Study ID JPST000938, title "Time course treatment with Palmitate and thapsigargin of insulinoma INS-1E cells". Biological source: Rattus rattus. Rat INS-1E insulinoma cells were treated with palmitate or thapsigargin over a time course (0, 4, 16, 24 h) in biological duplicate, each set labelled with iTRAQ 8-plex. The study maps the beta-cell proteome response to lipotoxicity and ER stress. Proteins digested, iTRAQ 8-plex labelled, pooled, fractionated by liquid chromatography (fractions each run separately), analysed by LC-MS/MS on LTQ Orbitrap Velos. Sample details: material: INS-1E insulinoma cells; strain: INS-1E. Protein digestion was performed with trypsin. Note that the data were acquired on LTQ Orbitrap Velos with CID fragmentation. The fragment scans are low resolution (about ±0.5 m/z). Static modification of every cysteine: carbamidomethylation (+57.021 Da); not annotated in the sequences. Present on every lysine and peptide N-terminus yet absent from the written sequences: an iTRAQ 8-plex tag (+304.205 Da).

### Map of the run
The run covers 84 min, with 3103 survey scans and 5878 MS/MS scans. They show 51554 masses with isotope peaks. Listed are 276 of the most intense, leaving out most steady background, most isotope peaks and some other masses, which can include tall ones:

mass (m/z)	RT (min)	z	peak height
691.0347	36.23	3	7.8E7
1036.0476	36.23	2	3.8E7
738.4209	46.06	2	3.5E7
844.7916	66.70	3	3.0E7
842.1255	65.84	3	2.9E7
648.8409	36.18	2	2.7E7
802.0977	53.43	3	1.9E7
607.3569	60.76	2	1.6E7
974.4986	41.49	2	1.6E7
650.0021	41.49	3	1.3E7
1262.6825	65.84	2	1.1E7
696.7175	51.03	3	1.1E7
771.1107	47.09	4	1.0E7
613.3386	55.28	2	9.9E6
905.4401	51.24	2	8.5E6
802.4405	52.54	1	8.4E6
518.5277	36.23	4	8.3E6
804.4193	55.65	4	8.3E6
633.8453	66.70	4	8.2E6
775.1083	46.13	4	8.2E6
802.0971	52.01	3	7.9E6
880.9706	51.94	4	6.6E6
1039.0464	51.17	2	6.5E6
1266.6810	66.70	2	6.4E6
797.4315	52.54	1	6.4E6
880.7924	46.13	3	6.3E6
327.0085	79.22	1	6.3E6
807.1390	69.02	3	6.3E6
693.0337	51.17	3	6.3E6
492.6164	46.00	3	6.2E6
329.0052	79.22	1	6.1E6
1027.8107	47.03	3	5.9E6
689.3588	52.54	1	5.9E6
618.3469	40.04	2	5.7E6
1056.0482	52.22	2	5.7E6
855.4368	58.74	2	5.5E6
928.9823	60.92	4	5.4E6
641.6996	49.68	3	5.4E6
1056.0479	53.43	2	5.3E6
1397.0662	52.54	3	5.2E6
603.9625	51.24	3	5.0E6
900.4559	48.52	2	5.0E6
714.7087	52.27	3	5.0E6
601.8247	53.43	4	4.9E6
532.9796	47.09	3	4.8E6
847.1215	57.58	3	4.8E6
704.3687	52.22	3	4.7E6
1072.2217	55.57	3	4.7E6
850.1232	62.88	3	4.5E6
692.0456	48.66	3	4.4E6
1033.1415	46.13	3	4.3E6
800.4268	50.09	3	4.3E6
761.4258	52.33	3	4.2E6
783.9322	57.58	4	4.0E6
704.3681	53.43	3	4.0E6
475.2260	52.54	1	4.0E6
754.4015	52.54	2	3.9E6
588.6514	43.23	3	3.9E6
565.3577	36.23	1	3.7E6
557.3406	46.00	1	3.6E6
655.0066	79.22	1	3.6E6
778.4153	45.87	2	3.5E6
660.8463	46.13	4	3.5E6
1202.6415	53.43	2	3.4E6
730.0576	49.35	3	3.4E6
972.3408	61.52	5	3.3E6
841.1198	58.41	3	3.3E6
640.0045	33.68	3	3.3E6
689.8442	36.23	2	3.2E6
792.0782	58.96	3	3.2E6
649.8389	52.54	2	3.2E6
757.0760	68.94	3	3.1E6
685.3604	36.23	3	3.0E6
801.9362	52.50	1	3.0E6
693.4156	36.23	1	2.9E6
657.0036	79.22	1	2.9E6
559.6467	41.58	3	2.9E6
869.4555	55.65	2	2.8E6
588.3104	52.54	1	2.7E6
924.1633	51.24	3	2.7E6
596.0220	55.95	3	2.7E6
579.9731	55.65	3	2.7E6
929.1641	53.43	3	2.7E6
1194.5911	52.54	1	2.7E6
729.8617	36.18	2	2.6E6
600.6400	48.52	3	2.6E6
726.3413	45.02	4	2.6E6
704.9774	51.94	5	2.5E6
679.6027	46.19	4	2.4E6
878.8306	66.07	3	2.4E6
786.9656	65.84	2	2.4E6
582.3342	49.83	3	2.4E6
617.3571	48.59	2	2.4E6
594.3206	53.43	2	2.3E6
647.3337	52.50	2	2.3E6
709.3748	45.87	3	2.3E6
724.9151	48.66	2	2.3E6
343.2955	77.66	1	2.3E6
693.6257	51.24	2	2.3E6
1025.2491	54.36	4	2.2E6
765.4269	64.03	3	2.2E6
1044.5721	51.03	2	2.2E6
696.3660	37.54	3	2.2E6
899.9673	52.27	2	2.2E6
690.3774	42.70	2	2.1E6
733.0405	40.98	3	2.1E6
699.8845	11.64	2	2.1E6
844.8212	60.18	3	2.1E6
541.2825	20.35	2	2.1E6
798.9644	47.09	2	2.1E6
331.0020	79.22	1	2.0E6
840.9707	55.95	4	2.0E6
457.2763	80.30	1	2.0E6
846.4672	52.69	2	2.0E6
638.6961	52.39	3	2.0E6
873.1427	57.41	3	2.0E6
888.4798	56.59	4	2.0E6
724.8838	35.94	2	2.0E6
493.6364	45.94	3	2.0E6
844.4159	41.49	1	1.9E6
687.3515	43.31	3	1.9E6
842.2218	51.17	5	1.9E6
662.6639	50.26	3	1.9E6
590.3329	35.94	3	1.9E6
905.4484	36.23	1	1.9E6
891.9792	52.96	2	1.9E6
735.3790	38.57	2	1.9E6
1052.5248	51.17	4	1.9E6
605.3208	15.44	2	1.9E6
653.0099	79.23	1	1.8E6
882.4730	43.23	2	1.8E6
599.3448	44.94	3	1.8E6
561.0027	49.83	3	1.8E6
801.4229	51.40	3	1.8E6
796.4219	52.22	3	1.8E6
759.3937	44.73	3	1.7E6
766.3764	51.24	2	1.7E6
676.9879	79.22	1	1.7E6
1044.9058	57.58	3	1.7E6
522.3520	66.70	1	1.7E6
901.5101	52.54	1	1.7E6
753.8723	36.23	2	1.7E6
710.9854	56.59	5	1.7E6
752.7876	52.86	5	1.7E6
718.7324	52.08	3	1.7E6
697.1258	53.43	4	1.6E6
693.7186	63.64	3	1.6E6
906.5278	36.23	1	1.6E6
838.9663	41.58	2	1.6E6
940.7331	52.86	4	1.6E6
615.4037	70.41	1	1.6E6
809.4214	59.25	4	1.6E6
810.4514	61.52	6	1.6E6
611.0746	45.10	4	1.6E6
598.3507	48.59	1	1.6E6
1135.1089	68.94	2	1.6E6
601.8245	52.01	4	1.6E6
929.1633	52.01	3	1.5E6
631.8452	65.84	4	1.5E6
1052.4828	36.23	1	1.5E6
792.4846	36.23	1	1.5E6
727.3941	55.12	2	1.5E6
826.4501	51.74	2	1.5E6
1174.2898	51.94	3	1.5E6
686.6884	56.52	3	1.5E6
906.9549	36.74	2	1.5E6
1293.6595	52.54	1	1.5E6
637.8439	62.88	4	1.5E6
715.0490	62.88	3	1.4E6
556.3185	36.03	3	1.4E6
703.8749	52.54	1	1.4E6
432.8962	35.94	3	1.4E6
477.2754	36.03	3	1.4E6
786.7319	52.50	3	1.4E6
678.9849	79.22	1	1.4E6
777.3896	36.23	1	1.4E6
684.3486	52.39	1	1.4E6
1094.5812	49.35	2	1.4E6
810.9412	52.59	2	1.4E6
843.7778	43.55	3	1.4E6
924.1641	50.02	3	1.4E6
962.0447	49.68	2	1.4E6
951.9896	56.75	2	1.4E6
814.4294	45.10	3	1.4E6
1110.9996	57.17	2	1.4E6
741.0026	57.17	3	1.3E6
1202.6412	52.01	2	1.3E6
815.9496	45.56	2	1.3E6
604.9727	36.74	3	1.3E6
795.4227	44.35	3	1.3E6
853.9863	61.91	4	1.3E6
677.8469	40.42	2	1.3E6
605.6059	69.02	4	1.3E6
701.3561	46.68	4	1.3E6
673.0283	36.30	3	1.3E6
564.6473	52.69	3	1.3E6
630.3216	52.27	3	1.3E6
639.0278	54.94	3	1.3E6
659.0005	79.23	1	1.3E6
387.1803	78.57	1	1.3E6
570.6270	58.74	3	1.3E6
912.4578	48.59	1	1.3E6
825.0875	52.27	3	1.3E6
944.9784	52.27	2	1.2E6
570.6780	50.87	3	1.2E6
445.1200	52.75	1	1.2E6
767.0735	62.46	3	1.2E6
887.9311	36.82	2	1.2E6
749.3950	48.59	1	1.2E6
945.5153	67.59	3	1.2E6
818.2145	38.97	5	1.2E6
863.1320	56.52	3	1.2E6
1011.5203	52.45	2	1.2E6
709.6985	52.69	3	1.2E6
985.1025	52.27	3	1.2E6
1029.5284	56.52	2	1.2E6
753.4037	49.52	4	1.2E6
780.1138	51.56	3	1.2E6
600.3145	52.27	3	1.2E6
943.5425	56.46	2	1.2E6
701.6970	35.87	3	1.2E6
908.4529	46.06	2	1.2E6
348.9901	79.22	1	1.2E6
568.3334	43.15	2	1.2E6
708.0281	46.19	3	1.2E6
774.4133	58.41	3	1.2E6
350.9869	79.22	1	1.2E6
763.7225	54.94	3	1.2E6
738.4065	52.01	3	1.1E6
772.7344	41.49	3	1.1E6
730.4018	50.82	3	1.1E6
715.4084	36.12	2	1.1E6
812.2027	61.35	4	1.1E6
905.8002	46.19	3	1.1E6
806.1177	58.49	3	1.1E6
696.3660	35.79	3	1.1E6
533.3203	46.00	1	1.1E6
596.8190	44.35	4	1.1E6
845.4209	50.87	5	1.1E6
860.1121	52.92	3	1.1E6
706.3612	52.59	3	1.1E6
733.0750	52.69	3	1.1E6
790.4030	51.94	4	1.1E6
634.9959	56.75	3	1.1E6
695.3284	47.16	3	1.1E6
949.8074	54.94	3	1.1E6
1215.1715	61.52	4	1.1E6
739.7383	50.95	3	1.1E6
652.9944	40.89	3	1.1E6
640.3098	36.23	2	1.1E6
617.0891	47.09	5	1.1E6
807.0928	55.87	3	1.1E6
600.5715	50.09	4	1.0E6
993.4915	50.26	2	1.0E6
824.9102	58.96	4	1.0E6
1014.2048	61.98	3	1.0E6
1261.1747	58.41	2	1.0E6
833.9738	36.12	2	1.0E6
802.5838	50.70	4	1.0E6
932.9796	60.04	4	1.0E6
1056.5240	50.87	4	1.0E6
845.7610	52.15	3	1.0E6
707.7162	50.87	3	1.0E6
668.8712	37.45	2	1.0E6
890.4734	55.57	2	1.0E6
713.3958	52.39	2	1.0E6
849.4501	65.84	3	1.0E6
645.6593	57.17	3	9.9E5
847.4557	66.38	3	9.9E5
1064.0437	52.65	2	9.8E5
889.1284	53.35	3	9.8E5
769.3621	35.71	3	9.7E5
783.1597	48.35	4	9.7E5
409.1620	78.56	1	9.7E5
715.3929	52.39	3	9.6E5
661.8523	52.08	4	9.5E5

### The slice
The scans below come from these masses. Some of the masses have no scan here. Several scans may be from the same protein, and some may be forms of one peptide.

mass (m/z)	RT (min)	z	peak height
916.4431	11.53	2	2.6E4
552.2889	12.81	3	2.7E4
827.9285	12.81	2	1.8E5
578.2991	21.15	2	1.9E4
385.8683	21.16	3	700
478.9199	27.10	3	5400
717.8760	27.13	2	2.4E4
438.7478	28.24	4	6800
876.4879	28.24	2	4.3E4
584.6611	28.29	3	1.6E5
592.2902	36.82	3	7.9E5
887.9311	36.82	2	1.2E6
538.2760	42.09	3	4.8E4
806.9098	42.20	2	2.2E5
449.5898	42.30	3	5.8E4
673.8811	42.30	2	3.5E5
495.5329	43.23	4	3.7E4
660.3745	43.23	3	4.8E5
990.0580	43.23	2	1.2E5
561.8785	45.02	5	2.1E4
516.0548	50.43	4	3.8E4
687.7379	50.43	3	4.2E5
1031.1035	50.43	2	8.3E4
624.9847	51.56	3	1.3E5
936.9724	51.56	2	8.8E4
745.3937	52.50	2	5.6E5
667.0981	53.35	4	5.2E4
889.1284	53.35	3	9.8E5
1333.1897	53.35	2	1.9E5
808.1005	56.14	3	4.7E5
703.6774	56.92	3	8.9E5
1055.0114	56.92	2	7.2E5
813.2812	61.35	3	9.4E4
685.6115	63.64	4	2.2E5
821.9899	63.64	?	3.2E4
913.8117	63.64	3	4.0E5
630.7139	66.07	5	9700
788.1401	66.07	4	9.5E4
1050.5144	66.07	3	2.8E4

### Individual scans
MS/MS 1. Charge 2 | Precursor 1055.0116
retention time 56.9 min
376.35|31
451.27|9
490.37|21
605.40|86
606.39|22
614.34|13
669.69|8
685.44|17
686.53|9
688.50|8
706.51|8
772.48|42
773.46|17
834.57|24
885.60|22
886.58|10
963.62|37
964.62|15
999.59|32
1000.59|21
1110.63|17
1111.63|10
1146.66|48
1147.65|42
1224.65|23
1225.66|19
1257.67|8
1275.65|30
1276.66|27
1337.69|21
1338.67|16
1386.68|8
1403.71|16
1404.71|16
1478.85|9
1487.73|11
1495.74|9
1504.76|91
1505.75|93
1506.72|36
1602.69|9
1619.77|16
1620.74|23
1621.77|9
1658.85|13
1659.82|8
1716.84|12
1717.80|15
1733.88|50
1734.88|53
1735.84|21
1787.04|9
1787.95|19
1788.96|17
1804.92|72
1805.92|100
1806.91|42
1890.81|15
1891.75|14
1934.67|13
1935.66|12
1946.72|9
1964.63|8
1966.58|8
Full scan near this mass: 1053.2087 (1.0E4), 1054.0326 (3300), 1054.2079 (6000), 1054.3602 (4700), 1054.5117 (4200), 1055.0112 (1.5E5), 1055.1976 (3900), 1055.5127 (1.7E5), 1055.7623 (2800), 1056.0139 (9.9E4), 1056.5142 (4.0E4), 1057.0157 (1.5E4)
Top candidate: ANDTQEFNLSAYFER [99%]
From: Dual specificity protein phosphatase (Dusp3, A0ABK0LDS2, Rattus norvegicus)
Marked peaks:
1805.92 b13+
1505.75 y12+ 13C
1504.76 y12+
605.40 b3+
1734.88 y14+ 13C
1733.88 y14+
1146.66 y9+
1147.65 y9+ 13C
1806.91 b13+ 13C
772.48 y6+
963.62 b6+
999.59 y8+
376.35 b1+
1275.65 y10+
1276.66 y10+ 13C
834.57 b5+
1224.65 b8+
606.39 b3+ 13C
885.60 y7+
1000.59 y8+ 13C
490.37 b2+
1337.69 b9+
1787.95 b13-H2O+
1225.66 b8+ 13C
1110.63 b7+
685.44 y5+
773.46 y6+ 13C
1403.71 y11+
1338.67 b9+ 13C
1404.71 y11+ 13C
1619.77 y13+
964.62 b6+ 13C
1717.80 y14-NH3+ 13C
614.34 y4+
1658.85 b12+
1716.84 y14-NH3+
1487.73 y12-NH3+
1111.63 b7+ 13C
886.58 y7+ 13C
686.53 y5+ 13C
1478.85 b11-NH3+
1495.74 b11+
451.27 y3+
1659.82 b12+ 13C
1257.67 y10-H2O+
1386.68 y11-NH3+
706.51 b4+
688.50 b4-H2O+

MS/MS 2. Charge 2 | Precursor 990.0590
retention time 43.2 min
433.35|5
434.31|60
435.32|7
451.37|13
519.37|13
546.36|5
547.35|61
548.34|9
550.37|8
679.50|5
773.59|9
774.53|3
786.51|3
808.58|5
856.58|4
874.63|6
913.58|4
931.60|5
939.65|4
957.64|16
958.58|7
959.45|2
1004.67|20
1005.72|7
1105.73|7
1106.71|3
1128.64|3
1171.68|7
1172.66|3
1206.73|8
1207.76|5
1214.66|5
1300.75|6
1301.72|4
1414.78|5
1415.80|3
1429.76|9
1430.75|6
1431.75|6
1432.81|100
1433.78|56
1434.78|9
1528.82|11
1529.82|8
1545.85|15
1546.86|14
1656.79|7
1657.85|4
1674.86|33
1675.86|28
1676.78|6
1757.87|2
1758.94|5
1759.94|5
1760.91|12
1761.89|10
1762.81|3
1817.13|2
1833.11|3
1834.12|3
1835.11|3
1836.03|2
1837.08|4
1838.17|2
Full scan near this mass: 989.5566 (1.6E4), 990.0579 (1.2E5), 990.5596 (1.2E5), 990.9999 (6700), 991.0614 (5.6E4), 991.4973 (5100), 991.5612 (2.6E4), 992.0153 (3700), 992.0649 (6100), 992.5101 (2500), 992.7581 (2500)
Top candidate: EIPETTPVEEVK [99%]
From: La ribonucleoprotein 4 (Larp4, A0A8I6ABX4, Rattus norvegicus)
Marked peaks:
1432.81 y10+
547.35 b2+
434.31 b1+
1433.78 y10+ 13C
1004.67 y6+
957.64 b6-H2O+
1545.85 y11+
1546.86 y11+ 13C
519.37 a2+
451.37 y1+
1528.82 b11+
1429.76 b10+
548.34 b2+ 13C
773.59 b4+ or y11++
550.37 y2+
1206.73 y8+
1529.82 b11+ 13C
1171.68 b8+
958.58 b6-H2O+ 13C
1005.72 y6+ 13C
1105.73 y7+
435.32 b1+ 13C
1430.75 b10+ 13C
874.63 b5+
1300.75 b9+
679.50 y3+
433.35 y1-H2O+
1414.78 y10-H2O+
1207.76 y8+ 13C
808.58 y4+
856.58 b5-H2O+
1301.72 b9+ 13C
1106.71 y7+ 13C
1172.66 b8+ 13C

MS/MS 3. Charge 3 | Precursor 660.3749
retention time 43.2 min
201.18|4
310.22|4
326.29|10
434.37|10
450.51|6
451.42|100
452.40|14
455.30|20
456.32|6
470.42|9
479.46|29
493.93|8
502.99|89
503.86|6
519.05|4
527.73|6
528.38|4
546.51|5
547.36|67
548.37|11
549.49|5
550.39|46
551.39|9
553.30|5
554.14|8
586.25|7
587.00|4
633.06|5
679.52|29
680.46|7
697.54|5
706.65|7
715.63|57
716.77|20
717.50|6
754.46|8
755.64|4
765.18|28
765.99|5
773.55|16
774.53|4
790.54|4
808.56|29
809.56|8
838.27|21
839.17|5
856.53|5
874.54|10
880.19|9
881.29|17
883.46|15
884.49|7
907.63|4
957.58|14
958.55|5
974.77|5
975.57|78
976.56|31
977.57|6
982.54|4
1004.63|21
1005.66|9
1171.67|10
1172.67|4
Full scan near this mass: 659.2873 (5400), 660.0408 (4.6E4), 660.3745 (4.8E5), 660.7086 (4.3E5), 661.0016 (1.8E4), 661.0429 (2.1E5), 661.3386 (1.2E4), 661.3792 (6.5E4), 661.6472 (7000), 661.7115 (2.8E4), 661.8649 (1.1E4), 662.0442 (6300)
Same neutral mass as scan 2, at another charge and at about the same time. The peaks in common include that scan's b2+, b5+, b8+, y1+, y2+, y3+, y4+ and y6+.
Top candidate: EIPETTPVEEVK [99%]
From: La ribonucleoprotein 4 (Larp4, A0A8I6ABX4, Rattus norvegicus)
Marked peaks:
451.42 y1+
502.99 y6++
975.57 b6+
547.36 b2+
715.63 b10++
550.39 y2+
976.56 b6+ 13C
479.46 b6-H2O++
679.52 y3+
808.56 y4+
765.18 b11++ or y11-NH3++
1004.63 y6+
773.55 b4+ or y11++
452.40 y1+ 13C
957.58 b6-H2O+
548.37 b2+ 13C
434.37 b1+ or y1-NH3+
1171.67 b8+
874.54 b5+
1005.66 y6+ 13C
551.39 y2+ 13C
809.56 y4+ 13C
493.93 y6-H2O++
680.46 y3+ 13C
856.53 b5-H2O+
553.30 y7++
958.55 b6-H2O+ 13C
790.54 y4-H2O+
1172.67 b8+ 13C
907.63 y5+

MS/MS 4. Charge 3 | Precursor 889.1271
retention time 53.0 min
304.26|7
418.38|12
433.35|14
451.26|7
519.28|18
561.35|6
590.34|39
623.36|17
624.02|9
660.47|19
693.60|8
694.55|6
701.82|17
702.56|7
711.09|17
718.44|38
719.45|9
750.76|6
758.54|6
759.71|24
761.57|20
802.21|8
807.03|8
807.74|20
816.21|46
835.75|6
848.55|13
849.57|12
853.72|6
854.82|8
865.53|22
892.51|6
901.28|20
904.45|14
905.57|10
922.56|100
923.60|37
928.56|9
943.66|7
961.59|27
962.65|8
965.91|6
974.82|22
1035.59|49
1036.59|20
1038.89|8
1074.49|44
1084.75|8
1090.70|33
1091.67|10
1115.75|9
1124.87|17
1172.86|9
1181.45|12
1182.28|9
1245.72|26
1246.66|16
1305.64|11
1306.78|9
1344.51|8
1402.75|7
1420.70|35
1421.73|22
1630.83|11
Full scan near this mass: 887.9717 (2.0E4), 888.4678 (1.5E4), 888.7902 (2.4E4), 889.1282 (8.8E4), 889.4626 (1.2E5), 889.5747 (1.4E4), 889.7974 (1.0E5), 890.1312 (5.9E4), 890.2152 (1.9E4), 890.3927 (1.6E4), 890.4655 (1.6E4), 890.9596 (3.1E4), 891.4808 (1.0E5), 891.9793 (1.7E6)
Top candidate: QQVTSLETNDPILGFQATNER [99%]
From: NudC domain-containing protein 1 (Nudcd1, A0A9K3Y8F7, Rattus norvegicus)
Marked peaks:
922.56 y8+
1035.59 y9+
816.21 b12++
1074.49 b17++
590.34 y5+
718.44 y6+
923.60 y8+ 13C
1420.70 b10+
1090.70 b7+
961.59 b6+
1245.72 y11+
759.71 b11++
974.82 b15++
865.53 y7+
1421.73 b10+ 13C
1036.59 y9+ 13C
901.28 b14++
761.57 b4+
660.47 b3+
519.28 y4+
1124.87 b18++
711.09 b10++
623.36 y11++
1246.66 y11+ 13C
904.45 y8-H2O+
433.35 b1+
848.55 b5+
418.38 y3+
1305.64 b9+
1630.83 b12+
1091.67 b7+ 13C
905.57 y8-H2O+ 13C
719.45 y6+ 13C
1115.75 b18-H2O++
1172.86 b19-H2O++
1306.78 b9+ 13C
962.65 b6+ 13C
807.03 b12-H2O++
1038.89 b16++
304.26 y2+
1402.75 b10-H2O+
943.66 b6-H2O+
561.35 b2+

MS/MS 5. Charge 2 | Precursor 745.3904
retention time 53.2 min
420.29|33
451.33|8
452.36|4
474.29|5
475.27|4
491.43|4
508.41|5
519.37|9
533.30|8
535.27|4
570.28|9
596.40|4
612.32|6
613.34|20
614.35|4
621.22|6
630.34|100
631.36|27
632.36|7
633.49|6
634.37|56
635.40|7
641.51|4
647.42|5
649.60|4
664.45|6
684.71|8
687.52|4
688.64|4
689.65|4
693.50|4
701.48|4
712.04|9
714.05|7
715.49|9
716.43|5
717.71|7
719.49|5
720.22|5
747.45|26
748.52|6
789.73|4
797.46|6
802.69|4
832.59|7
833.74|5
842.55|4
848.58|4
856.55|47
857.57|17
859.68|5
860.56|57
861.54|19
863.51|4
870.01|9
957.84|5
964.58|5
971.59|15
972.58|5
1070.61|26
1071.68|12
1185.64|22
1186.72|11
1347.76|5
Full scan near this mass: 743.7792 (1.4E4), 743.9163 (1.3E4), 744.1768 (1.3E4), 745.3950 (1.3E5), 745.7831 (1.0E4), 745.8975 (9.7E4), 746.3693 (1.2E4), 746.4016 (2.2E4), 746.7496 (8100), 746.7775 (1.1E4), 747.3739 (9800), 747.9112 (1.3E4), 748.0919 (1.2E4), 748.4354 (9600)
Top candidate: no peptide assigned

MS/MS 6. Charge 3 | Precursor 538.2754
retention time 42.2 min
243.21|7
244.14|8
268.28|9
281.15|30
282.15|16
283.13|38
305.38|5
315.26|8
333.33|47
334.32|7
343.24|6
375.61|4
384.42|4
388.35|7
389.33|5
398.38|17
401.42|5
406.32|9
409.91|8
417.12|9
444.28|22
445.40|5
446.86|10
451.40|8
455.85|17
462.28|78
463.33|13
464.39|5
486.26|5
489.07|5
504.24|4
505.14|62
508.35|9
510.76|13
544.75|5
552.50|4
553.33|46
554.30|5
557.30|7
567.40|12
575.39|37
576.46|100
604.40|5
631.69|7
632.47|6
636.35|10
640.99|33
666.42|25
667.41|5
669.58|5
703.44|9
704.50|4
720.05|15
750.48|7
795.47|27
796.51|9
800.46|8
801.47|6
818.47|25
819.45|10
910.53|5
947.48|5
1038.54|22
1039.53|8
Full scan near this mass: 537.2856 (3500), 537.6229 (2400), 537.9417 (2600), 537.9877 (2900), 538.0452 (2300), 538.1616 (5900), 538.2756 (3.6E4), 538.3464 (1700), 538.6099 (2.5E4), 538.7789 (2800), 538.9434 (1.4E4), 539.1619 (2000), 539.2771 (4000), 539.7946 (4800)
Top candidate: TM[+15.9949]LEDQLEGTR [99%]
From: Coiled coil domain containing 88A (Ccdc88a, A0ABK0LW68, Rattus norvegicus)
Marked peaks:
576.46 b7++
462.28 y4+
333.33 y3+
553.33 b2+
575.39 y5+
640.99 b8++
795.47 b4+
818.47 y7+
666.42 b3+
1038.54 b6+
444.28 y4-H2O+
398.38 b4++
455.85 b5++
720.05 b10++
510.76 b6-H2O++
463.33 y4+ 13C
567.40 b7-H2O++
446.86 b5-H2O++
819.45 y7+ 13C
406.32 b1+
703.44 y6+
796.51 b4+ 13C
409.91 y7++
800.46 y7-H2O+
1039.53 b6+ 13C
315.26 y3-H2O+
557.30 y5-H2O+
343.24 y6-H2O++
910.53 b5+
554.30 b2+ 13C
667.41 b3+ 13C
669.58 b9++
445.40 y4-H2O+ 13C
947.48 y8+
604.40 y10++
704.50 y6+ 13C

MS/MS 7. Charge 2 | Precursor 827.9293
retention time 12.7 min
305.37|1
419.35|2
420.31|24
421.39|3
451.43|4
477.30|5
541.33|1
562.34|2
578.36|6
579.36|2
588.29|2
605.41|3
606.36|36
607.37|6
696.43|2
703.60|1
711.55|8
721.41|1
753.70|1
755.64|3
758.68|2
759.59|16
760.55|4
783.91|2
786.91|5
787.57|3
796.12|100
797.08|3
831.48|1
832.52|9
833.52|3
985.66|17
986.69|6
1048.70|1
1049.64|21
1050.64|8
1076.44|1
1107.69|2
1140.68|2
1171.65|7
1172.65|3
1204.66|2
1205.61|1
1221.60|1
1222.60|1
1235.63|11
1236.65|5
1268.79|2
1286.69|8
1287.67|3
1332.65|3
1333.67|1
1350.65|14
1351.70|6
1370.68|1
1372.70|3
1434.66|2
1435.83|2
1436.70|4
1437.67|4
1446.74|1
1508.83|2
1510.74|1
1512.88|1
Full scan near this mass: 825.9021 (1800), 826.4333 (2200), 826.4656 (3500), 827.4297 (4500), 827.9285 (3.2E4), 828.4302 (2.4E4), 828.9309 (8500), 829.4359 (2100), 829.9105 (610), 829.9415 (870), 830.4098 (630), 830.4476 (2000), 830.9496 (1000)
Top candidate: DGEPEPM[+15.9949]QK [99%]
From: Retinoblastoma-binding protein 5 (Rbbp5, A6IC52, Rattus norvegicus)
Marked peaks:
606.36 b3+
420.31 b1+
1049.64 y6+
1235.63 y8+
832.52 b5+
1050.64 y6+ 13C
578.36 a3+
607.37 b3+ 13C
1236.65 y8+ 13C
477.30 b2+
451.43 y1+
833.52 b5+ 13C
421.39 b1+ 13C
1204.66 b8+
1205.61 b8+ 13C

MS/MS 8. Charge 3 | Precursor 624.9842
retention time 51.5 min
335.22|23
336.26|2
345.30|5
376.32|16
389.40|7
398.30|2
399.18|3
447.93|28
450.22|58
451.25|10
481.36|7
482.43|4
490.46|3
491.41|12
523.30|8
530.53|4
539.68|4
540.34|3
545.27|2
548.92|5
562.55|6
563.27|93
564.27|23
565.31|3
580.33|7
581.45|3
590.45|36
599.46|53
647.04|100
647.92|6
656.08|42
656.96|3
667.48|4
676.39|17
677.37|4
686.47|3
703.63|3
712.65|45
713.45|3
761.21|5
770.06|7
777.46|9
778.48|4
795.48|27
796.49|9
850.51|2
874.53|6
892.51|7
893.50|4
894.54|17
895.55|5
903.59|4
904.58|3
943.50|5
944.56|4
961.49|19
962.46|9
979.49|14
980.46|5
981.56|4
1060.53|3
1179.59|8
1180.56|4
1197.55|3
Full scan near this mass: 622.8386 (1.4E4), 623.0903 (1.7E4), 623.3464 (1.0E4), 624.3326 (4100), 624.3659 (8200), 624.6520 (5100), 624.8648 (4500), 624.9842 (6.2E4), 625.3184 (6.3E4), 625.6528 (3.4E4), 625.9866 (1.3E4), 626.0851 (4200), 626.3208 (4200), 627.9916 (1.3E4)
Top candidate: AFGSQVSDTLLDCR [99%]
From: Dynactin subunit 1 (Dctn1, P28023, Rattus norvegicus)
Marked peaks:
647.04 b10-H2O++ or y11++
563.27 y4+
450.22 y3+
599.46 b9++
712.65 b11++
656.08 b10++
590.45 b9-H2O++
447.93 b6++
795.48 b5+
335.22 y2+
564.27 y4+ 13C
961.49 y8-H2O+
894.54 b6+
676.39 y5+
376.32 b1+
979.49 y8+
491.41 b7++
451.25 y3+ 13C
777.46 y6+
796.49 b5+ 13C
962.46 y8-H2O+ 13C
1179.59 b9-H2O+
523.30 b2+
892.51 y7+
580.33 b3+
770.06 b12++
980.46 y8+ 13C
895.55 b6+ 13C
548.92 b8++
677.37 y5+ 13C
1180.56 b9-H2O+ 13C
667.48 b4+
893.50 y7+ 13C
490.46 y8++
1060.53 y9-H2O+
581.45 b3+ 13C
545.27 y4-H2O+

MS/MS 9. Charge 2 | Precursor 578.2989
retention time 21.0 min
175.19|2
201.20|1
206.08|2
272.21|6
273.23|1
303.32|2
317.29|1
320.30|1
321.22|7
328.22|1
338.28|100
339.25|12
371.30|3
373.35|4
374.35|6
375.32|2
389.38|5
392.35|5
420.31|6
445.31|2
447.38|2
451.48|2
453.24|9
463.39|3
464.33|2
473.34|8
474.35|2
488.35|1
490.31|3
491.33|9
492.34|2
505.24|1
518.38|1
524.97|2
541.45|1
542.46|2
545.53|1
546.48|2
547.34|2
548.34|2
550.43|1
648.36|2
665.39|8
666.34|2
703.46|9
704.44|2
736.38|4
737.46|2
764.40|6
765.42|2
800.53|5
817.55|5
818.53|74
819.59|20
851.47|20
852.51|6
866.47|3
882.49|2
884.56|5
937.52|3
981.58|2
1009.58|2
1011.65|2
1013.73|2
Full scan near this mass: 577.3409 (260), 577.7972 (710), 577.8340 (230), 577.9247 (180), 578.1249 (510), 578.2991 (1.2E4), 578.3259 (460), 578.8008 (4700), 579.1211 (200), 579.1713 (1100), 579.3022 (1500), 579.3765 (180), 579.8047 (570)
Top candidate: SVPDDYR [95%]
From: Lethal(2) giant larvae protein homolog 1 (Llgl1, G3V6I1, Rattus norvegicus)
Marked peaks:
338.28 y2+
818.53 b5+
819.59 b5+ 13C
453.24 y3+
491.33 b2+
703.46 b4+
665.39 y5+
473.34 b2-H2O+
321.22 y2-NH3+
764.40 y6+
392.35 b1+
800.53 b5-H2O+
463.39 a2+
175.19 y1+
666.34 y5+ 13C
704.44 b4+ 13C
492.34 b2+ 13C
981.58 b6+
765.42 y6+ 13C

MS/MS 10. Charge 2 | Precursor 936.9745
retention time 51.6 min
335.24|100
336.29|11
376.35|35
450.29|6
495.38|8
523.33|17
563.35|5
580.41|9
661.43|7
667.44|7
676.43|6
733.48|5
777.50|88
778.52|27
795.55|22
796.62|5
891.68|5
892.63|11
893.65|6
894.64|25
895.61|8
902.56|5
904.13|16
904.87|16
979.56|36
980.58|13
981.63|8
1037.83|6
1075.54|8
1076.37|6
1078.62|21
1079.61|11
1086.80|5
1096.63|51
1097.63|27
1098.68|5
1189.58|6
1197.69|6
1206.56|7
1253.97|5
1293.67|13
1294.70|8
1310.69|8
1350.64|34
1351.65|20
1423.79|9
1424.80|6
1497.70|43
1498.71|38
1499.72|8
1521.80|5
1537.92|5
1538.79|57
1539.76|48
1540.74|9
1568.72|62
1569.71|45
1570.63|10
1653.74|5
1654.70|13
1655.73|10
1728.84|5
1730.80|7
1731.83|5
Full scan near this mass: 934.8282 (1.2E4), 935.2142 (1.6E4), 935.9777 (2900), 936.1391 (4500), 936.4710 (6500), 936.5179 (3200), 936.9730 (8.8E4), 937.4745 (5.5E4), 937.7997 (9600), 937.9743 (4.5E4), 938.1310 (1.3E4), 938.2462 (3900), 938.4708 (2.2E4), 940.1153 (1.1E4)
The same neutral mass as scan 8, in a different charge state and at about the same time. Recurring here: scan 8's b6+, y2+, y3+, y4+, y5+, y6+, y7+ and y8+.
Top candidate: AFGSQVSDTLLDCR [99%]
From: Dynactin subunit 1 (Dctn1, P28023, Rattus norvegicus)
Marked peaks:
335.24 y2+
777.50 y6+
1538.79 b12+
1096.63 b8+
1539.76 b12+ 13C
1497.70 y13+
1498.71 y13+ 13C
979.56 y8+
376.35 b1+
1350.64 y12+
1097.63 b8+ 13C
894.64 b6+
795.55 b5+
1078.62 y9+
1351.65 y12+ 13C
523.33 b2+
1293.67 y11+
980.58 y8+ 13C
892.63 y7+
580.41 b3+
1423.79 b11+
1310.69 b10+
895.61 b6+ 13C
1294.70 y11+ 13C
981.63 b7+
495.38 a2+
1206.56 y10+
667.44 b4+
676.43 y5+
1197.69 b9+
893.65 y7+ 13C
1424.80 b11+ 13C
450.29 y3+
1189.58 y10-NH3+
796.62 b5+ 13C
563.35 y4+
1521.80 b12-NH3+

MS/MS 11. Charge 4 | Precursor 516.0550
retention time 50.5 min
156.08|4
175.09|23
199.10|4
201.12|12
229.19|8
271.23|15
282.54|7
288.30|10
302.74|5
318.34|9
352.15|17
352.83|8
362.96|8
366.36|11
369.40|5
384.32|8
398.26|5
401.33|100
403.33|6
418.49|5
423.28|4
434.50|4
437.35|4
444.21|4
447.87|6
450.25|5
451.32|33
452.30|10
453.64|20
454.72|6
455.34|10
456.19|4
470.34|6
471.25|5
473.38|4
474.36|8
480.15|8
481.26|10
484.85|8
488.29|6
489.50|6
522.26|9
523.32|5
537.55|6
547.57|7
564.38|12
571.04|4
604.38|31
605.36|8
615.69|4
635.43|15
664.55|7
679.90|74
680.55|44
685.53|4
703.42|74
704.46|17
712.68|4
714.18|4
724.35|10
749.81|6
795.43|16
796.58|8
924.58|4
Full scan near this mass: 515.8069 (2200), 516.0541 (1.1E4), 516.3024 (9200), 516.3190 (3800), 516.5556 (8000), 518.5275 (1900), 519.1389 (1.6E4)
Top candidate: EGLVPVSEDPVAIK [99%]
From: Ubiquitin carboxyl-terminal hydrolase 10 (Usp10, Q3KR59, Rattus norvegicus)
Marked peaks:
703.42 b4+
679.90 y10++
451.32 y1+
604.38 b3+
704.46 b4+ 13C
635.43 y3+
564.38 y2+
452.30 y1+ 13C
318.34 y3++
605.36 b3+ 13C

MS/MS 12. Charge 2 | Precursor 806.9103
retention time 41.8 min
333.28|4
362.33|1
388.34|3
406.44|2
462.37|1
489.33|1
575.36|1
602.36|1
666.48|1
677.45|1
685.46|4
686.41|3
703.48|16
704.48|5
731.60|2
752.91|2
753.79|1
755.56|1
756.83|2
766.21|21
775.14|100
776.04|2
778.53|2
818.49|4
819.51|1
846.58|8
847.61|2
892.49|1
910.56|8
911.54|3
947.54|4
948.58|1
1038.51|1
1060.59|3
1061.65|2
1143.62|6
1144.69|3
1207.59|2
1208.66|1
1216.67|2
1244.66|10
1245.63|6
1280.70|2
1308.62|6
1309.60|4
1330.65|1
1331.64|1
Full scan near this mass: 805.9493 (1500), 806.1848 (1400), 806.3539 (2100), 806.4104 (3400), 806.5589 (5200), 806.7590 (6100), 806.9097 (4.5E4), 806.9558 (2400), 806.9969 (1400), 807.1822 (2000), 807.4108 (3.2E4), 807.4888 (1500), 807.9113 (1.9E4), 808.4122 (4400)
Same neutral mass as scan 6, at another charge and at about the same time. The peaks in common include that scan's b3+, b5+, y3+, y6+, y7+ and y8+.
Top candidate: TM[+15.9949]LEDQLEGTR [99%]
From: Coiled coil domain containing 88A (Ccdc88a, A0ABK0LW68, Rattus norvegicus)
Marked peaks:
703.48 y6+
910.56 b5+
704.48 y6+ 13C
685.46 y6-H2O+
333.28 y3+
818.49 y7+
947.54 y8+
1060.59 y9+
911.54 b5+ 13C
1280.70 b8+
1061.65 y9+ 13C
948.58 y8+ 13C
666.48 b3+
819.51 y7+ 13C
892.49 b5-H2O+

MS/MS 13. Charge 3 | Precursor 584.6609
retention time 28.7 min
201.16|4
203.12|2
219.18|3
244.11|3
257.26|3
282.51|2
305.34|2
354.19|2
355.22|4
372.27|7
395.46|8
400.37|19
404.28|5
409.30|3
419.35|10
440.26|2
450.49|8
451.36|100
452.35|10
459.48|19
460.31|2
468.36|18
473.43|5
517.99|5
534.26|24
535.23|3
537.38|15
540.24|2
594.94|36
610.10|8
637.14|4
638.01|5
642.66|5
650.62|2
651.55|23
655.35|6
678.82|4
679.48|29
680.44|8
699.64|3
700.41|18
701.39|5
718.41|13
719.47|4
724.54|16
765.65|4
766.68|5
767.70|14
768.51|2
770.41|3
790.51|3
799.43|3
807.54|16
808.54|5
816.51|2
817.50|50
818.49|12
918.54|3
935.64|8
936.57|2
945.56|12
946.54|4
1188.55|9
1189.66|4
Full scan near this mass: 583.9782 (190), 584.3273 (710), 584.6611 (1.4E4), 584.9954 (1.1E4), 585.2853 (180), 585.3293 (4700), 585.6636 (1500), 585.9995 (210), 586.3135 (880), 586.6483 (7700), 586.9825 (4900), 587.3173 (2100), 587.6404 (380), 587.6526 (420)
Top candidate: NDPSVQQDIK [99%]
From: Endoplasmic reticulum chaperone BiP (Hspa5, P06761, Rattus norvegicus)
Marked peaks:
451.36 y1+
817.50 b5+
594.94 b8++
679.48 y3+
534.26 b2+
651.55 b9++
459.48 y5-H2O++
400.37 b5-H2O++
468.36 y5++
700.41 b4-H2O+
807.54 y4+
537.38 b7++
718.41 b4+
945.56 b6+
818.49 b5+ 13C
452.35 y1+ 13C
419.35 b1+
1188.55 b8+
935.64 y5+
680.44 y3+ 13C
610.10 y8++
404.28 y4++
808.54 y4+ 13C
473.43 b6++
517.99 y6++
1189.66 b8+ 13C
946.54 b6+ 13C
719.47 b4+ 13C
535.23 b2+ 13C
790.51 y4-NH3+
409.30 b5++
918.54 y5-NH3+
799.43 b5-H2O+
936.57 y5+ 13C

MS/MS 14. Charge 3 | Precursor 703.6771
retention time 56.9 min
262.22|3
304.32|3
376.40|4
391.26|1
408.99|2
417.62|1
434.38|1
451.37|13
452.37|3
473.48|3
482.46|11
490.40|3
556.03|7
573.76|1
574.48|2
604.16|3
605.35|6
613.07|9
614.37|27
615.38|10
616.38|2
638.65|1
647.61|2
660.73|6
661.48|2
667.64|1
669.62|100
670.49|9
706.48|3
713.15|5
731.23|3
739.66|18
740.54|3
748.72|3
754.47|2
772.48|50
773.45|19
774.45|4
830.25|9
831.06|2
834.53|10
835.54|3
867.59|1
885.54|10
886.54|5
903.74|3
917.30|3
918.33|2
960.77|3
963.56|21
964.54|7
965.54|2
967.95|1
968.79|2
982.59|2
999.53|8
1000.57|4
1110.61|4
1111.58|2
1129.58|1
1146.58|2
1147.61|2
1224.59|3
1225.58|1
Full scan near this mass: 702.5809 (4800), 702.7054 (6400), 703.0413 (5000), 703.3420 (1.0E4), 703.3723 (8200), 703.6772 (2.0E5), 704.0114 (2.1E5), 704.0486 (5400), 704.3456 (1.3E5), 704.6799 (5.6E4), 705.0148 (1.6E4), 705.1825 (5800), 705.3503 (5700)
The same neutral mass as scan 1, in a different charge state and at about the same time. Recurring here: scan 1's b6+, b7+, b8+, y3+, y4+, y6+, y7+ and y8+.
Top candidate: ANDTQEFNLSAYFER [99%]
From: Dual specificity protein phosphatase (Dusp3, A0ABK0LDS2, Rattus norvegicus)
Marked peaks:
669.62 b9++
772.48 y6+
614.37 y4+
963.56 b6+
773.45 y6+ 13C
739.66 b11-H2O++
451.37 y3+
482.46 b6++
615.38 y4+ 13C
834.53 b5+
885.54 y7+
613.07 b8++
830.25 b12++
999.53 y8+
964.54 b6+ 13C
556.03 b7++
605.35 b3+
886.54 y7+ 13C
713.15 b10++
1110.61 b7+
376.40 b1+
1000.57 y8+ 13C
903.74 b13++
490.40 b2+
706.48 b4+
452.37 y3+ 13C
304.32 y2+
1224.59 b8+
835.54 b5+ 13C
1111.58 b7+ 13C
982.59 y8-NH3+
754.47 y6-H2O+
1225.58 b8+ 13C

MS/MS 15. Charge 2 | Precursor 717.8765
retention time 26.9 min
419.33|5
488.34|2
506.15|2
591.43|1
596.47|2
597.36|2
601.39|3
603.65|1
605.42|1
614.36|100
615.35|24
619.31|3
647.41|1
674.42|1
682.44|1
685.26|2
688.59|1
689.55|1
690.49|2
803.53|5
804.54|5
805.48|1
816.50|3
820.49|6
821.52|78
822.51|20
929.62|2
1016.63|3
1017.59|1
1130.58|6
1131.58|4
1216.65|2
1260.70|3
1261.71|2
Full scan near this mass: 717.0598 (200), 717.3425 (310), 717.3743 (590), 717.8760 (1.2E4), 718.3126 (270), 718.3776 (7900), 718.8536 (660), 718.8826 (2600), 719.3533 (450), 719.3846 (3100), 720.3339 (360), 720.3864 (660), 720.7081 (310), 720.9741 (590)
Top candidate: NSLSDPNIDR [99%]
From: Rho GTPase-activating protein 35 (Arhgap35, P81128, Rattus norvegicus)
Marked peaks:
614.36 y5+
821.52 b5+
615.35 y5+ 13C
822.51 b5+ 13C
419.33 b1+
804.54 b5-NH3+
803.53 b5-H2O+
619.31 b3+
1016.63 y9+
1260.70 b9+
601.39 b3-H2O+
816.50 y7+
597.36 y5-NH3+
488.34 b2-H2O+
1261.71 b9+ 13C
805.48 b5-NH3+ 13C
591.43 a3+
1017.59 y9+ 13C

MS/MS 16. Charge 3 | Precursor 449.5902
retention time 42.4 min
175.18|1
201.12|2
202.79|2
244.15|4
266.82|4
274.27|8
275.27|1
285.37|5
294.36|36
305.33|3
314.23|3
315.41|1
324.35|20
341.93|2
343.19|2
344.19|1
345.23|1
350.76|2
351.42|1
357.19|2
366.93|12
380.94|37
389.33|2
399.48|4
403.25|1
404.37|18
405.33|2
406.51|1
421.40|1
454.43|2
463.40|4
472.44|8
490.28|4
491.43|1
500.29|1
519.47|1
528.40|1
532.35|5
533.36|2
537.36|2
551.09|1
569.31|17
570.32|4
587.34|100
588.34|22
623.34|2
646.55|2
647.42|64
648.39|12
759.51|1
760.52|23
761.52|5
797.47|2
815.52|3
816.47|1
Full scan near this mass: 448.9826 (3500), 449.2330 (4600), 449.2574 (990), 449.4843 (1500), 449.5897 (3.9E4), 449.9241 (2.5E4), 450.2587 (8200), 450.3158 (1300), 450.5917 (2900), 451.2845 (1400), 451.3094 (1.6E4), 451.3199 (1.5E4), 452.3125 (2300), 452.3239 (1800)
Top candidate: VQDLPTDVR [99%]
From: Peroxisomal ATPase PEX6 (Pex6, P54777, Rattus norvegicus)
Marked peaks:
587.34 y5+
647.42 b3+
380.94 b4++
294.36 y5++
760.52 b4+
588.34 y5+ 13C
324.35 b3++
404.37 b1+
569.31 y5-H2O+
648.39 b3+ 13C
472.44 y8++
274.27 y2+
761.52 b4+ 13C
532.35 b2+
285.37 y5-H2O++
490.28 y4+
463.40 y8-H2O++
815.52 y7+
341.93 y6-H2O++
350.76 y6++
405.33 b1+ 13C
533.36 b2+ 13C
816.47 y7+ 13C
491.43 y4+ 13C

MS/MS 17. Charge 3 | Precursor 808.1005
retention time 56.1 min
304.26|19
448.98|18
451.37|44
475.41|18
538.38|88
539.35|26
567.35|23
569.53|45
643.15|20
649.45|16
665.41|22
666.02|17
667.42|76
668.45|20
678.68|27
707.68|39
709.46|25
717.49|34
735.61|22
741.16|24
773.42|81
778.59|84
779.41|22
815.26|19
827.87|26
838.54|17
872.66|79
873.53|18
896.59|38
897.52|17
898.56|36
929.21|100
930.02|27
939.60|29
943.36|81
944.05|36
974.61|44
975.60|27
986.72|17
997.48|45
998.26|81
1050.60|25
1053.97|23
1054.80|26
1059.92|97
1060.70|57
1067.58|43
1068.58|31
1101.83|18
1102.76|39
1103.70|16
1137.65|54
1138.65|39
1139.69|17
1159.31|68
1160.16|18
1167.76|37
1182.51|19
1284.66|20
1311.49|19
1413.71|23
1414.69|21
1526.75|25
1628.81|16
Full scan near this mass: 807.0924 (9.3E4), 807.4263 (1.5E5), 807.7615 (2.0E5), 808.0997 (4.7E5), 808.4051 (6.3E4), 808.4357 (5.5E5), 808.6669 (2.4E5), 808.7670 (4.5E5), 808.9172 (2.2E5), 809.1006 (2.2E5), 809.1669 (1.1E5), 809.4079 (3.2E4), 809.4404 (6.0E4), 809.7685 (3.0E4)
Top candidate: GILEEQYFELTQESK [99%]
From: Rho-associated protein kinase 1 (Rock1, Q63644, Rattus norvegicus)
Marked peaks:
538.38 y2+
943.36 b13++
667.42 y3+
1137.65 b7+
569.53 b7++
451.37 y1+
974.61 b6+ or y13++
707.68 b9++
896.59 y5+
717.49 b4+
539.35 y2+ 13C
1526.75 b10+
1413.71 b9+
1414.69 b9+ 13C
643.15 b8++ or y8++
1284.66 b8+
668.45 y3+ 13C
448.98 y5++
475.41 b2+
986.72 b14++
897.52 y5+ 13C
649.45 y3-H2O+

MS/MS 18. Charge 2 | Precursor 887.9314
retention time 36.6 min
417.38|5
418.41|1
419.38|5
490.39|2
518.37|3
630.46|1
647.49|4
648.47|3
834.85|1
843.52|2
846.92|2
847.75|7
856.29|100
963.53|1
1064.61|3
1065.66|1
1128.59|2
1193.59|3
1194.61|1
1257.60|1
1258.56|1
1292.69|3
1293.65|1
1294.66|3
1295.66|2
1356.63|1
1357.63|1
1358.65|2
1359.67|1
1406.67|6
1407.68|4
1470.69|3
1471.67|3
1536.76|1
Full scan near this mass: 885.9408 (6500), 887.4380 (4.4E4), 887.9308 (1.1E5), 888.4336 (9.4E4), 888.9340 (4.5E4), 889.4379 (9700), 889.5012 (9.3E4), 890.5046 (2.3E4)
Top candidate: NVETM[+15.9949]NYADIER [90%]
From: Dihydrolipoyllysine-residue succinyltransferase component of 2-oxoglutarate dehydrogenase complex, mitochondrial (Dlst, Q01205, Rattus norvegicus)
Marked peaks:
417.38 y3+
419.38 b1+
647.49 b3+
518.37 b2+
1358.65 b9+
1128.59 y9+
490.39 a2+
1359.67 b9+ 13C
418.41 y3+ 13C

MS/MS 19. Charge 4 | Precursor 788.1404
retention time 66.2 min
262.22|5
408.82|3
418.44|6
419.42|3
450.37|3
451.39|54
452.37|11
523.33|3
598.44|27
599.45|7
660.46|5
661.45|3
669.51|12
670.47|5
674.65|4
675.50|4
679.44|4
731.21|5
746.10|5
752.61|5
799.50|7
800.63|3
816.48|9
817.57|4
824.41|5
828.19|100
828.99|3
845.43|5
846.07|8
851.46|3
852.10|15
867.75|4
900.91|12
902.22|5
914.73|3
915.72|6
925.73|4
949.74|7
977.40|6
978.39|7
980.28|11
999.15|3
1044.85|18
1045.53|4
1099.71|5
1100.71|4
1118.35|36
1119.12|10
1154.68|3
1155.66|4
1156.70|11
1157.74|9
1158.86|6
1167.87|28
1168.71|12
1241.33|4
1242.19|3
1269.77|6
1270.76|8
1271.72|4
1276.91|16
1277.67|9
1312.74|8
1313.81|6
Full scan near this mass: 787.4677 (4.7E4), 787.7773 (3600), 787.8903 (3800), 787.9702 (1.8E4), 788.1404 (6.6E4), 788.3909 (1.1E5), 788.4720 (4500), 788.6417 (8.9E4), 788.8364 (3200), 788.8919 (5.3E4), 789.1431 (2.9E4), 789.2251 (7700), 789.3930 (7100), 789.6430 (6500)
Top candidate: FAM[+15.9949]EPEEFDSDALREFVM[+15.9949]AFK [99%]
From: a variant or close relative of Protein disulfide-isomerase A4 (Pdia4, P38659, Rattus norvegicus)
Marked peaks:
451.39 y1+
1118.35 b16++
1167.87 b17++ or y17-NH3++
598.44 y2+
1044.85 b15++
1276.91 b19++
669.51 y3+
980.28 b14++
816.48 y4+
599.45 y2+ 13C
915.72 y5+
845.43 b12++
867.75 y12++
817.57 y4+ 13C
523.33 b2+
1154.68 b7+
408.82 y4++

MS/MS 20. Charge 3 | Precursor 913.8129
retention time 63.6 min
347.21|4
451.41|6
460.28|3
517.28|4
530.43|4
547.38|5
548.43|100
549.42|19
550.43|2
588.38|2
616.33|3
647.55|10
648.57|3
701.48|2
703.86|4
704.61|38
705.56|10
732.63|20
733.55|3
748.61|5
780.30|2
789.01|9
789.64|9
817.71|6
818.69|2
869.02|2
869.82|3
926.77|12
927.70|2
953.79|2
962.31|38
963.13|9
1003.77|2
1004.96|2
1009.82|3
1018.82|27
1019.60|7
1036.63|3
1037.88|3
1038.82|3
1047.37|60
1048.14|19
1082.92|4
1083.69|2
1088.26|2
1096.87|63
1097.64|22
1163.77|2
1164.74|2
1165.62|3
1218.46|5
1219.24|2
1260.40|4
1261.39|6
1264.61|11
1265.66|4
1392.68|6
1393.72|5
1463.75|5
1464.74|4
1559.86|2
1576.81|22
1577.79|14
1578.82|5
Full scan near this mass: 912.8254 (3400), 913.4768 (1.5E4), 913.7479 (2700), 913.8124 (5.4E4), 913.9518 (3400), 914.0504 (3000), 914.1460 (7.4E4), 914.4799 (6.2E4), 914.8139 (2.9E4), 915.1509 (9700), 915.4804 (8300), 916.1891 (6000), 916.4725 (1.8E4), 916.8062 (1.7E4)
Top candidate: NSEICQEVQAICDALGVPK [99%]
From: Family with sequence similarity 98, member B (Fam98b, D4AE02, Rattus norvegicus)
Marked peaks:
548.43 y2+
1096.87 b17++
1047.37 b16++
962.31 b14++
704.61 y4+
1018.82 b15++
1576.81 b11+
732.63 b10++
549.42 y2+ 13C
1577.79 b11+ 13C
926.77 b13++
1264.61 b8+
647.55 y3+
705.56 y4+ 13C
789.01 b11++
1392.68 b9+
451.41 y1+
817.71 y5+
748.61 b4+
1463.75 b10+
1393.72 b9+ 13C
1464.74 b10+ 13C
1265.66 b8+ 13C
530.43 y2-H2O+
648.57 y3+ 13C
1036.63 b6+
1165.62 b7+
818.69 y5+ 13C
1163.77 y8+
1559.86 b11-NH3+
1003.77 y7+

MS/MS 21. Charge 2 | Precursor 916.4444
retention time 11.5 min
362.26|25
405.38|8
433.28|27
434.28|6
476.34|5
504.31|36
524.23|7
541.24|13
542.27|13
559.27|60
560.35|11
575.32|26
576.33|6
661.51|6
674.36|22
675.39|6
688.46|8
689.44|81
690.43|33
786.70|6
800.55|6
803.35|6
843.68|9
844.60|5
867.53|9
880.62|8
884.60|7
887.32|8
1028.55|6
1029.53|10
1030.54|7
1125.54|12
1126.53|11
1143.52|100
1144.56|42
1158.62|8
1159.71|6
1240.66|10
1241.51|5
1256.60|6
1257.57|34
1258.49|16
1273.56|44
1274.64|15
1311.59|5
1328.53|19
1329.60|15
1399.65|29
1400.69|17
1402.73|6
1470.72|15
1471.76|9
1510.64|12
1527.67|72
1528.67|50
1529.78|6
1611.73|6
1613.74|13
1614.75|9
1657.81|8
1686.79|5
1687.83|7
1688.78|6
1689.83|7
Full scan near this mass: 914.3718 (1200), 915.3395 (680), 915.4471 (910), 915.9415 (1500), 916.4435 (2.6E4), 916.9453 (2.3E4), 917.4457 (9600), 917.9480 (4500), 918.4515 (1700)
Top candidate: GAAANPENEDQQQR [99%]
From: Talin 2 (Tln2, D3ZT58, Rattus norvegicus)
Marked peaks:
1143.52 y9+
689.44 b5+
559.27 y4+
1273.56 b10+
1144.56 y9+ 13C
504.31 b3+
1257.57 y10+
690.43 b5+ 13C
1399.65 y12+
433.28 b2+
575.32 b4+
362.26 b1+
674.36 y5+
1328.53 y11+
1400.69 y12+ 13C
1258.49 y10+ 13C
1274.64 b10+ 13C
1329.60 y11+ 13C
1470.72 y13+
542.27 y4-NH3+
541.24 y4-H2O+
1125.54 y9-H2O+
560.35 y4+ 13C
1029.53 b8+
1471.76 y13+ 13C
405.38 a2+
1158.62 b9+
1657.81 b13+
1030.54 b8+ 13C
524.23 y8++
1028.55 y8-H2O+
1159.71 b9+ 13C
576.33 b4+ 13C
661.51 a5+
803.35 y6+
675.39 y5+ 13C
434.28 b2+ 13C
1529.78 b12+
1256.60 b10-NH3+
476.34 a3+
1311.59 y11-NH3+

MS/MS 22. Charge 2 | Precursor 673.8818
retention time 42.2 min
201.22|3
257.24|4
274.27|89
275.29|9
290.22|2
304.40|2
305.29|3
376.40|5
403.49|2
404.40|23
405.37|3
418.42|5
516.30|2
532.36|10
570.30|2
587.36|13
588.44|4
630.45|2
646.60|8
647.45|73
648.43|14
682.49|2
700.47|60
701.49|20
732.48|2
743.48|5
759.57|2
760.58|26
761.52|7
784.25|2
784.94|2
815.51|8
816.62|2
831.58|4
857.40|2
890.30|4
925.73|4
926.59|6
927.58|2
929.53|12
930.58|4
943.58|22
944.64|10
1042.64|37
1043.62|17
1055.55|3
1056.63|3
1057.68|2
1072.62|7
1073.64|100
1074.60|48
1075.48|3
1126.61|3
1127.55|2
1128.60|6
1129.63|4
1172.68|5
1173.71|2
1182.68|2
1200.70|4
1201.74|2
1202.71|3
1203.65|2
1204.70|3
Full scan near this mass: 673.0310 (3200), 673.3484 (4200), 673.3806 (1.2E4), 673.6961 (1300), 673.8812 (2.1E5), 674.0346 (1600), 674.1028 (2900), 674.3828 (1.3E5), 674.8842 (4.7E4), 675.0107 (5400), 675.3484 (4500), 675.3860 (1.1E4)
Same neutral mass as scan 16, at another charge and at about the same time. The peaks in common include scan 16's b1+, b2+, b3+, b4+, y2+, y5+ and y7+.
Top candidate: VQDLPTDVR [99%]
From: Peroxisomal ATPase PEX6 (Pex6, P54777, Rattus norvegicus)
Marked peaks:
1073.64 b7+
274.27 y2+
647.45 b3+
700.47 y6+
1074.60 b7+ 13C
760.58 b4+
404.40 b1+
943.58 y8+
701.49 y6+ 13C
648.43 b3+ 13C
587.36 y5+
532.36 b2+
944.64 y8+ 13C
815.51 y7+
761.52 b4+ 13C
926.59 y8-NH3+
1172.68 b8+
376.40 a1+
743.48 b4-NH3+
257.24 y2-NH3+
588.44 y5+ 13C
1056.63 b7-NH3+
405.37 b1+ 13C
1055.55 b7-H2O+
732.48 a4+
630.45 b3-NH3+
1173.71 b8+ 13C
1057.68 b7-NH3+ 13C
816.62 y7+ 13C
682.49 y6-H2O+
927.58 y8-NH3+ 13C

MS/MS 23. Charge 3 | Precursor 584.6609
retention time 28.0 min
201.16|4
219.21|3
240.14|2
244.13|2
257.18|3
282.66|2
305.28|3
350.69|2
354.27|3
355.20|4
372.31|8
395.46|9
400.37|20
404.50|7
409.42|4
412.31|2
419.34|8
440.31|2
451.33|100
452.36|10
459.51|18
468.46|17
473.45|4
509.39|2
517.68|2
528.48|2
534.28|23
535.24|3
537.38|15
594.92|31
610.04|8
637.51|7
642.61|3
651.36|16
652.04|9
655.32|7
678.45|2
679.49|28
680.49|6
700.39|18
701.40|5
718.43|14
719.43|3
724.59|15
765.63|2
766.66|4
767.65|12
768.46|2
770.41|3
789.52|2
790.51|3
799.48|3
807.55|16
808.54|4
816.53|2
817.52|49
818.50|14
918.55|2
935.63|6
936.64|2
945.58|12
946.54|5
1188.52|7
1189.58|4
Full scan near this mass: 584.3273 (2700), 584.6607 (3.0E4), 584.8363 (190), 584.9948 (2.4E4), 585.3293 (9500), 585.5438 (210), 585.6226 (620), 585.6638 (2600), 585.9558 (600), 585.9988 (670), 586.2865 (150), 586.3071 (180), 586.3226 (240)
Same precursor as scan 13. The peaks in common include scan 13's b9++, y1+, y3+, y4+, y4++, y5+, y5++ and y8++.
Top candidate: NDPSVQQDIK [99%]
From: Endoplasmic reticulum chaperone BiP (Hspa5, P06761, Rattus norvegicus)
Marked peaks:
451.33 y1+
817.52 b5+
594.92 b8++
679.49 y3+
534.28 b2+
400.37 b5-H2O++
459.51 y5-H2O++
700.39 b4-H2O+
468.46 y5++
651.36 b9++
807.55 y4+
537.38 b7++
718.43 b4+
818.50 b5+ 13C
945.58 b6+
452.36 y1+ 13C
419.34 b1+
610.04 y8++
404.50 y4++
1188.52 b8+
935.63 y5+
680.49 y3+ 13C
946.54 b6+ 13C
808.54 y4+ 13C
473.45 b6++
409.42 b5++
1189.58 b8+ 13C
799.48 b5-H2O+
719.43 b4+ 13C
535.24 b2+ 13C
790.51 y4-NH3+
936.64 y5+ 13C
918.55 y5-NH3+

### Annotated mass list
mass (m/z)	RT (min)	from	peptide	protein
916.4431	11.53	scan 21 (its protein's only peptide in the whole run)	GAAANPENEDQQQR	Tln2 (rests on one peptide)
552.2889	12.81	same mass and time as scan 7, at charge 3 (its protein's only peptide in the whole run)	DGEPEPM[+15.9949]QK	Rbbp5 (rests on one peptide)
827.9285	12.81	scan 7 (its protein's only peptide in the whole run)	DGEPEPM[+15.9949]QK	Rbbp5 (rests on one peptide)
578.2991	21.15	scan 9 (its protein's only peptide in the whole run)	SVPDDYR	Llgl1 (rests on one peptide)
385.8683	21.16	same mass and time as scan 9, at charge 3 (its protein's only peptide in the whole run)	SVPDDYR	Llgl1 (rests on one peptide)
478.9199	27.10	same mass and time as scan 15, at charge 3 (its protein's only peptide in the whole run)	NSLSDPNIDR	Arhgap35 (rests on one peptide)
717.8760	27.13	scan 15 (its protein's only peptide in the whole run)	NSLSDPNIDR	Arhgap35 (rests on one peptide)
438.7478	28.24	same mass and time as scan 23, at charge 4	NDPSVQQDIK	Hspa5
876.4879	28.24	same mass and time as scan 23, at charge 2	NDPSVQQDIK	Hspa5
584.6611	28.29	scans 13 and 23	NDPSVQQDIK	Hspa5
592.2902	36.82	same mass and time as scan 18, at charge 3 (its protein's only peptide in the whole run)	NVETM[+15.9949]NYADIER	Dlst (rests on one peptide)
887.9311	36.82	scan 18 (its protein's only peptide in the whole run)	NVETM[+15.9949]NYADIER	Dlst (rests on one peptide)
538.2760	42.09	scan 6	TM[+15.9949]LEDQLEGTR	Ccdc88a
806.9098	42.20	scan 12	TM[+15.9949]LEDQLEGTR	Ccdc88a
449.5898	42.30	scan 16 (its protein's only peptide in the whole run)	VQDLPTDVR	Pex6 (rests on one peptide)
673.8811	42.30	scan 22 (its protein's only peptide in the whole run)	VQDLPTDVR	Pex6 (rests on one peptide)
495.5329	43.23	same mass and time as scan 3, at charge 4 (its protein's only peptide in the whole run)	EIPETTPVEEVK	Larp4 (rests on one peptide)
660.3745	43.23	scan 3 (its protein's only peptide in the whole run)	EIPETTPVEEVK	Larp4 (rests on one peptide)
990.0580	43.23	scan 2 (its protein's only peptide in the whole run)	EIPETTPVEEVK	Larp4 (rests on one peptide)
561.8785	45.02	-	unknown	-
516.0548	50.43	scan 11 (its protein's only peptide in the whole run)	EGLVPVSEDPVAIK	Usp10 (rests on one peptide)
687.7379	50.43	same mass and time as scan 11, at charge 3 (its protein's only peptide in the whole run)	EGLVPVSEDPVAIK	Usp10 (rests on one peptide)
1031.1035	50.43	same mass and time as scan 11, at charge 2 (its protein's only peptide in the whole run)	EGLVPVSEDPVAIK	Usp10 (rests on one peptide)
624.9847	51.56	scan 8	AFGSQVSDTLLDCR	Dctn1
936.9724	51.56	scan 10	AFGSQVSDTLLDCR	Dctn1
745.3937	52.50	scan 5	unknown	-
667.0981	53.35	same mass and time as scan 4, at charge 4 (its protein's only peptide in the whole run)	QQVTSLETNDPILGFQATNER	Nudcd1 (rests on one peptide)
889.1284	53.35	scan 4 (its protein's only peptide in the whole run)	QQVTSLETNDPILGFQATNER	Nudcd1 (rests on one peptide)
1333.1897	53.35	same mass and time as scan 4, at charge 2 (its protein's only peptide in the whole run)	QQVTSLETNDPILGFQATNER	Nudcd1 (rests on one peptide)
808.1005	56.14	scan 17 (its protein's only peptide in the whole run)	GILEEQYFELTQESK	Rock1 (rests on one peptide)
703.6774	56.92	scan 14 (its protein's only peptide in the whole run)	ANDTQEFNLSAYFER	Dusp3 (rests on one peptide)
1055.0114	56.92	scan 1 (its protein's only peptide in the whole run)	ANDTQEFNLSAYFER	Dusp3 (rests on one peptide)
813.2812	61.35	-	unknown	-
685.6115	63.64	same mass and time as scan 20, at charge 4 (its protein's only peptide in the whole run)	NSEICQEVQAICDALGVPK	Fam98b (rests on one peptide)
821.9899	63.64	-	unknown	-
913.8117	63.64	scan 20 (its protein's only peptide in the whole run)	NSEICQEVQAICDALGVPK	Fam98b (rests on one peptide)
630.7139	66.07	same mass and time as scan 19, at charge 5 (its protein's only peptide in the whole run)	FAM[+15.9949]EPEEFDSDALREFVM[+15.9949]AFK	a variant or close relative of Pdia4 (rests on one peptide)
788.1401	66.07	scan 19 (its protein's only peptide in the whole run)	FAM[+15.9949]EPEEFDSDALREFVM[+15.9949]AFK	a variant or close relative of Pdia4 (rests on one peptide)
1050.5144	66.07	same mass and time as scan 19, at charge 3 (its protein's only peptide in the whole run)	FAM[+15.9949]EPEEFDSDALREFVM[+15.9949]AFK	a variant or close relative of Pdia4 (rests on one peptide)